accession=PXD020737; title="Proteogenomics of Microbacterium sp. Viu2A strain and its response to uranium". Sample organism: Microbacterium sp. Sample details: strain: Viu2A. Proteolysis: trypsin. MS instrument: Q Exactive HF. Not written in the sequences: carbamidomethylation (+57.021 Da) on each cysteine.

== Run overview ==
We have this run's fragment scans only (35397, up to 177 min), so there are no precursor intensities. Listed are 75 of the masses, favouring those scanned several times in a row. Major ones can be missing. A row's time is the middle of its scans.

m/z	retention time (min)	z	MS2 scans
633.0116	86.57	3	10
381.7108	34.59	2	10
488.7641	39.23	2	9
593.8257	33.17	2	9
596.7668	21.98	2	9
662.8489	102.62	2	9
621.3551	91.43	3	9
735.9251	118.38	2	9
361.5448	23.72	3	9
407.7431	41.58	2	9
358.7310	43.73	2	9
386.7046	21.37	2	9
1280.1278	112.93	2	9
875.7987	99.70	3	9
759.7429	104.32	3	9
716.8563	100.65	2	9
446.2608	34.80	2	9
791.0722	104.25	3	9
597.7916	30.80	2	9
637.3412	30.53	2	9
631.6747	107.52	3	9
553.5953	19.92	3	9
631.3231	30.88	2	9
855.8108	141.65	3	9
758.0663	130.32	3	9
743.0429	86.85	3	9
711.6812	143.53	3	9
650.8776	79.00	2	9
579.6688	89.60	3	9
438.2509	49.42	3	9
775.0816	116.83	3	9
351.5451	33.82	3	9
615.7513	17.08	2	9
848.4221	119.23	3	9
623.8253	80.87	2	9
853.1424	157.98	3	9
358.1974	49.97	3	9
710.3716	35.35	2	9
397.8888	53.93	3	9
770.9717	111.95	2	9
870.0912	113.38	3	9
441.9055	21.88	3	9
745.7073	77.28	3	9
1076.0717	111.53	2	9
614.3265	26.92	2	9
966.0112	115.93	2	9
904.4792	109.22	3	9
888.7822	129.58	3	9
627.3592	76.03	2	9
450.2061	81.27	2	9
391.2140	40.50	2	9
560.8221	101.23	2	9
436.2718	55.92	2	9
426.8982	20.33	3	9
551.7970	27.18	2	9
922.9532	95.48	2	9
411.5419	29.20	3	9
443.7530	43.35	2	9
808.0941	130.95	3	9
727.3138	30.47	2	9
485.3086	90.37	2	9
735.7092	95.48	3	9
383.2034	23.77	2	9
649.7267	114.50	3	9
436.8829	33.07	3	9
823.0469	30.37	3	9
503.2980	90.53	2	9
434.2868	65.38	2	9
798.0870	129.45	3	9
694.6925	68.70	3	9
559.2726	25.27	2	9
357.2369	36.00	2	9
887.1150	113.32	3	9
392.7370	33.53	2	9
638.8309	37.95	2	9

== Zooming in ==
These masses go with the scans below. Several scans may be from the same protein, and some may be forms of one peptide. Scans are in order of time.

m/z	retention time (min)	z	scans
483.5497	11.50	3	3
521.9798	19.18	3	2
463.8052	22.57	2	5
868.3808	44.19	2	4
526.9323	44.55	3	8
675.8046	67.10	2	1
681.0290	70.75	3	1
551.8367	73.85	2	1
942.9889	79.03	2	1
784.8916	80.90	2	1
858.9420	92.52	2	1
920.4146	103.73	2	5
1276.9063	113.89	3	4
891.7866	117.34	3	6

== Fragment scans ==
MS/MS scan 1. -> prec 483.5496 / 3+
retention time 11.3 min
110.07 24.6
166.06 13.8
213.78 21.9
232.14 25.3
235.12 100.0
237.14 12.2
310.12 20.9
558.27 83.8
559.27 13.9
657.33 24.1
Candidate sequences:
#1 TM(+15.99)HGDPHVPNDGR	0.90
Peak labels:
- 232.14: y2
- 558.27: y5
- 657.33: y6
- 235.12: internal PH
- 237.14: internal HV
- 310.12: internal HGD
- 110.07: H immonium

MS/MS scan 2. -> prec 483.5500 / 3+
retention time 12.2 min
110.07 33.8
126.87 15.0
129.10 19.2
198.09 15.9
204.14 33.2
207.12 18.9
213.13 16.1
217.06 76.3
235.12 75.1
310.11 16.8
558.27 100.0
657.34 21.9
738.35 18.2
Candidate sequences:
#1 TM(+15.99)HGDPHVPNDGR	0.60
Peak labels:
- 558.27: y5
- 657.34: y6
- 310.11: internal HGD
- 110.07: H immonium

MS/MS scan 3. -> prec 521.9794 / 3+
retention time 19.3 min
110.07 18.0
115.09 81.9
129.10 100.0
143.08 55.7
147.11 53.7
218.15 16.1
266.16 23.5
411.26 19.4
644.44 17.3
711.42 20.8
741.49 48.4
Candidate sequences:
#1 AATEHKGKPTVILAK	0.90
Peak labels:
- 147.11: y1
- 218.15: y2
- 644.44: y6
- 741.49: y7
- 711.42: y13^2+
- 143.08: b2
- 129.10: y1-H2O
- 115.09: a2
- 266.16: internal HK
- 110.07: H immonium

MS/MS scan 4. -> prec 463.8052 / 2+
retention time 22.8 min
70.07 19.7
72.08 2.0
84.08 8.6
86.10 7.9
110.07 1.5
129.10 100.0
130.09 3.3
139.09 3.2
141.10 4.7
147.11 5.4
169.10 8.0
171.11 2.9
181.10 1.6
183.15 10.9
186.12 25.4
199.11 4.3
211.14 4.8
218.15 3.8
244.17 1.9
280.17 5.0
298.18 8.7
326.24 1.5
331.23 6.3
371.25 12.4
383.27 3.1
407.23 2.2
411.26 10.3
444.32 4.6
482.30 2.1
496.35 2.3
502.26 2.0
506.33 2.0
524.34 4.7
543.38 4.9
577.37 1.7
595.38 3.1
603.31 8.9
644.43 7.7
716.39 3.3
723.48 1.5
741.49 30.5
Compared with scan 3, the neutral mass is about 637.32 Da lighter. The peaks in common include scan 3's y1, y2, y6 and y7.
Candidate sequences:
#1 GKPTVILAK	0.99
Peak labels:
- 147.11: y1
- 218.15: y2
- 331.23: y3
- 444.32: y4
- 543.38: y5
- 644.43: y6
- 741.49: y7
- 371.25: y7^2+
- 186.12: b2
- 129.10: y1-H2O
- 130.09: y1-NH3
- 723.48: y7-H2O
- 169.10: b2-NH3
- 171.11: internal PT-CO
- 181.10: internal PT-H2O
- 199.11: internal PT
- 280.17: internal PTV-H2O
- 298.18: internal PTV
- 326.24: internal VIL
- 411.26: internal PTVI
- 524.34: internal PTVIL
- 595.38: internal PTVILA
- 70.07: P immonium
- 72.08: V immonium
- 84.08: K-NH3 immonium
- 86.10: L/I immonium
Likely also present: IPITGSNPK [z=2] - b2 211.14, y2 244.17, b5 482.30, y5 502.26, y6 603.31, y7 716.39

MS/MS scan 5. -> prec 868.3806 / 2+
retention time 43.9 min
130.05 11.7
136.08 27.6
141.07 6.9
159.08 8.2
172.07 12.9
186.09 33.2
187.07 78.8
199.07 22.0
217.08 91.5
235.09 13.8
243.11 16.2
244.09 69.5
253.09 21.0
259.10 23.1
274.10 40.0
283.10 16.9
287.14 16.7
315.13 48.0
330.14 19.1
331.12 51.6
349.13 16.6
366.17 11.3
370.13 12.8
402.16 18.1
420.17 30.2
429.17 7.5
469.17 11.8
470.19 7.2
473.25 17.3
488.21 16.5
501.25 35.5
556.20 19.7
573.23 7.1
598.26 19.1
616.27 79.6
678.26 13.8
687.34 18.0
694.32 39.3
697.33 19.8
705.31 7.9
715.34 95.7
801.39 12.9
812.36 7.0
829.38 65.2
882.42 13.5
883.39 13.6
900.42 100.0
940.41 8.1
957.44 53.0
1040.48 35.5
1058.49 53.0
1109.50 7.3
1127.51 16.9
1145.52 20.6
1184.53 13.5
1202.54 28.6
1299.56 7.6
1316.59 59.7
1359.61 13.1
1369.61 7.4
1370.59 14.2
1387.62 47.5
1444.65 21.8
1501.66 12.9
Candidate sequences:
#1 YSLHDVNAGTSGNAGGES	0.99
Peak labels:
- 235.09: y2
- 349.13: y4
- 420.17: y5
- 678.26: y8
- 501.25: b4
- 616.27: b5
- 715.34: b6
- 829.38: b7
- 900.42: b8
- 957.44: b9
- 1058.49: b10
- 1145.52: b11
- 1202.54: b12
- 1316.59: b13
- 1387.62: b14
- 694.32: b14^2+
- 1444.65: b15
- 1501.66: b16
- 217.08: y2-H2O
- 274.10: y3-H2O
- 331.12: y4-H2O
- 402.16: y5-H2O
- 573.23: y7-H2O
- 598.26: b5-H2O
- 697.33: b6-H2O
- 812.36: b7-NH3
- 882.42: b8-H2O
- 883.39: b8-NH3
- 940.41: b9-NH3
- 1040.48: b10-H2O
- 1127.51: b11-H2O
- 1184.53: b12-H2O
- 1299.56: b13-NH3
- 1369.61: b14-H2O
- 1370.59: b14-NH3
- 473.25: a4
- 687.34: a6
- 801.39: a7
- 141.07: internal GT-H2O
- 159.08: internal GT
- 172.07: internal GN
- 186.09: internal NA
- 187.07: internal GE
- 243.11: internal NAG
- 244.09: internal GGE
- 253.09: internal HD
- 259.10: internal SGN
- 315.13: internal AGGE
- 330.14: internal SGNA
- 366.17: internal LHD
- 136.08: Y immonium

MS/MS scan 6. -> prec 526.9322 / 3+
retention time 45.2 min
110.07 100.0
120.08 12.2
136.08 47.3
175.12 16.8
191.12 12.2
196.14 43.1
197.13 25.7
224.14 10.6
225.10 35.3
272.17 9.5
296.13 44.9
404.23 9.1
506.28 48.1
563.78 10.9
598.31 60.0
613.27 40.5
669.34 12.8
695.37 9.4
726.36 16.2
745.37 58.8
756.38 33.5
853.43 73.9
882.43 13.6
Candidate sequences:
#1 SHAPYGIPSYPHPR	0.99
Peak labels:
- 175.12: y1
- 272.17: y2
- 506.28: y4
- 669.34: y5
- 756.38: y6
- 853.43: y7
- 225.10: b2
- 296.13: b3
- 613.27: b6
- 726.36: b7
- 110.07: H immonium
- 136.08: Y immonium

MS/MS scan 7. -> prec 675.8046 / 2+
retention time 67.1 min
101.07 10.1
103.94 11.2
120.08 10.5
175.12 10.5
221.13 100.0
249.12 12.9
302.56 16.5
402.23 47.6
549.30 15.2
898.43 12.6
Candidate sequences:
#1 TFGM(+15.99)DAYFPSAK	0.90
Peak labels:
- 402.23: y4
- 549.30: y5
- 898.43: y8
- 249.12: b2
- 221.13: a2
- 120.08: F immonium

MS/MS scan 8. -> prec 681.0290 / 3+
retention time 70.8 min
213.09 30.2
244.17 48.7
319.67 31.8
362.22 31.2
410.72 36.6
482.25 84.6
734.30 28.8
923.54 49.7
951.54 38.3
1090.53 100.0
Candidate sequences:
#1 RSTHVGLSLPDDTAYALPK	0.60
Peak labels:
- 244.17: y2
- 1090.53: y10
- 482.25: b4
- 319.67: b6^2+
- 951.54: b9
- 410.72: b8-H2O^2+
- 923.54: a9

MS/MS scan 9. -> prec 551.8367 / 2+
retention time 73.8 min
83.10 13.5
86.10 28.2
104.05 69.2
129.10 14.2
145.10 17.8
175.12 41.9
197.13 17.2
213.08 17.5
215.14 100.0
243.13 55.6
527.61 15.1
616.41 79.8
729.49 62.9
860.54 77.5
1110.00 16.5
Candidate sequences:
#1 EIMLSLLKR	0.99
Peak labels:
- 175.12: y1
- 616.41: y5
- 729.49: y6
- 860.54: y7
- 243.13: b2
- 215.14: a2
- 86.10: L/I immonium
- 104.05: M immonium

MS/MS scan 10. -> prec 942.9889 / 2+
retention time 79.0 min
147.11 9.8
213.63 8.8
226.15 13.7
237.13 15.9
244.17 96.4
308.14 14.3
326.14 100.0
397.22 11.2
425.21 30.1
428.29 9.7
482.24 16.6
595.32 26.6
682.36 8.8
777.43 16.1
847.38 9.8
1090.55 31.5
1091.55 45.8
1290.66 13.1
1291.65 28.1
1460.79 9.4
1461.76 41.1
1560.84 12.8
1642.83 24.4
Candidate sequences:
#1 STHVGLSLPDDTAYALPK	0.99
Peak labels:
- 147.11: y1
- 244.17: y2
- 428.29: y4
- 1090.55: y10
- 1290.66: y12
- 326.14: b3
- 425.21: b4
- 482.24: b5
- 595.32: b6
- 682.36: b7
- 226.15: y2-H2O
- 308.14: b3-H2O
- 777.43: b8-H2O
- 397.22: a4
- 237.13: internal HV

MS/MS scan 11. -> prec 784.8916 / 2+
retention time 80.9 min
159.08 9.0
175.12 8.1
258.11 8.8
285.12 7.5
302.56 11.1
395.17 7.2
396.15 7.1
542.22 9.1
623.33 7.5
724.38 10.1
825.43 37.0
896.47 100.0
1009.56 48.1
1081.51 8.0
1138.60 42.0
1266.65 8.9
Candidate sequences:
#1 GSGTQEIATTMAFVR	0.99
Peak labels:
- 175.12: y1
- 623.33: y5
- 724.38: y6
- 825.43: y7
- 896.47: y8
- 1009.56: y9
- 1138.60: y10
- 1266.65: y11
- 285.12: b4-H2O
- 542.22: b6-H2O
- 159.08: internal GT
- 258.11: internal QE

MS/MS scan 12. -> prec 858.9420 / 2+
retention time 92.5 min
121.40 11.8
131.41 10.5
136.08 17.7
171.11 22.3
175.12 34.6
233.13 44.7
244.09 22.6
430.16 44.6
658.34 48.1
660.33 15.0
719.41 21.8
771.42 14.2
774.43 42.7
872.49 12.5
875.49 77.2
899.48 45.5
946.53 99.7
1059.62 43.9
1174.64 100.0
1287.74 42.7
Candidate sequences:
#1 DADGAIDIAGVSATTLAR	0.90
Peak labels:
- 175.12: y1
- 719.41: y7
- 875.49: y9
- 946.53: y10
- 1059.62: y11
- 1174.64: y12
- 1287.74: y13
- 430.16: b5
- 244.09: internal ADG

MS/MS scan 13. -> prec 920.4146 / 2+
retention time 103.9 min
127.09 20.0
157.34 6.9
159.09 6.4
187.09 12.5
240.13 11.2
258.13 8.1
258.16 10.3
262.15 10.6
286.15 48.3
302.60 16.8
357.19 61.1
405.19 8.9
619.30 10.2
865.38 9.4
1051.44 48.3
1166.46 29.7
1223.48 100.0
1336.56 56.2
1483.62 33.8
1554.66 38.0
Candidate sequences:
#1 VWAFLGDGEMDEVESR	0.99
Peak labels:
- 262.15: y2
- 619.30: y5
- 865.38: y7
- 1051.44: y9
- 1166.46: y10
- 1223.48: y11
- 1336.56: y12
- 1483.62: y13
- 1554.66: y14
- 286.15: b2
- 357.19: b3
- 258.16: a2
- 405.19: internal WAF
- 159.09: W immonium

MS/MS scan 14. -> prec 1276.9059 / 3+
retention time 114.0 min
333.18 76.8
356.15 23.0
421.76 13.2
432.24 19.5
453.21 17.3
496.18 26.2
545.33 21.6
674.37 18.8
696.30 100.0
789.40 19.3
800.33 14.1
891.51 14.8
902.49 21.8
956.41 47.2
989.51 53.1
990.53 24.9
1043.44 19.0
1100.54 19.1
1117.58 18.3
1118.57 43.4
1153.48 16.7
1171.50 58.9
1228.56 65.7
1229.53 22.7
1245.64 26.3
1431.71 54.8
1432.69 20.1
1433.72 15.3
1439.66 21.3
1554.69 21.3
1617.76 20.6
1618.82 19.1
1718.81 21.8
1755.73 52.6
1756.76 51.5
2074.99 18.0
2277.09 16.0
Candidate sequences:
#1 TVHDQDPYSQGPLDSDPEETGEWQQSLDELVDAK	0.99
Peak labels:
- 333.18: y3
- 432.24: y4
- 545.33: y5
- 674.37: y6
- 789.40: y7
- 902.49: y8
- 989.51: y9
- 1117.58: y10
- 1245.64: y11
- 1431.71: y12
- 1617.76: y14
- 1718.81: y15
- 453.21: b4
- 696.30: b6
- 956.41: b8
- 1043.44: b9
- 1171.50: b10
- 1755.73: b16
- 1100.54: y10-NH3
- 1153.48: b10-H2O
- 356.15: internal PEE
- 496.18: internal HDQD

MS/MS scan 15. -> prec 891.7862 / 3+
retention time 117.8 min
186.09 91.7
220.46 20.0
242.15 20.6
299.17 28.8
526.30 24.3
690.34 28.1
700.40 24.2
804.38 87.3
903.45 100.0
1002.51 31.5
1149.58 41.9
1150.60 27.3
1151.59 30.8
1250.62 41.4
Candidate sequences:
#1 GQLQVAANEGLDNLTFVVNCNLQR	0.90
Peak labels:
- 690.34: y5
- 804.38: y6
- 903.45: y7
- 1002.51: y8
- 1149.58: y9
- 1250.62: y10
- 186.09: b2
- 299.17: b3
- 526.30: b5
- 242.15: internal QL

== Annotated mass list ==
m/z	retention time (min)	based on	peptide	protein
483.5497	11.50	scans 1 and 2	TM(+15.99)HGDPHVPNDGR	Methionine aminopeptidase (A0A4Y4B6L1)
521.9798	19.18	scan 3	AATEHKGKPTVILAK	aceE
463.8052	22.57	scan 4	GKPTVILAK	aceE
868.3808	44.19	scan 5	YSLHDVNAGTSGNAGGES	aceE
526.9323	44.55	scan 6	SHAPYGIPSYPHPR	aceE
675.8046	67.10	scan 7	TFGM(+15.99)DAYFPSAK	aceE
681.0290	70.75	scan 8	RSTHVGLSLPDDTAYALPK (uncertain)	aceE, if the peptide is right
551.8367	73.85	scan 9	EIMLSLLKR	aceE
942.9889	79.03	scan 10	STHVGLSLPDDTAYALPK	aceE
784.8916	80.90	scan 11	GSGTQEIATTMAFVR	aceE
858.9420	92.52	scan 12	DADGAIDIAGVSATTLAR	lysA
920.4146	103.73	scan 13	VWAFLGDGEMDEVESR	aceE
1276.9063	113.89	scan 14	TVHDQDPYSQGPLDSDPEETGEWQQSLDELVDAK	aceE
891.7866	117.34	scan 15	GQLQVAANEGLDNLTFVVNCNLQR	aceE

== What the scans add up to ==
- Scans 3, 4, 5, 6, 7, 9, 10, 11, 13, 14 and 15: 11 peptides of Pyruvate dehydrogenase (Acetyl-transferring), homodimeric type (aceE, A0ACD4BAR4, Microbacterium maritypicum). These scans cover residues 2-35, 42-50, 177-190, 233-272, 384-398, 480-497, 499-513, 538-549 and 891-908 of its 908 residues. Scan 8 may belong here too.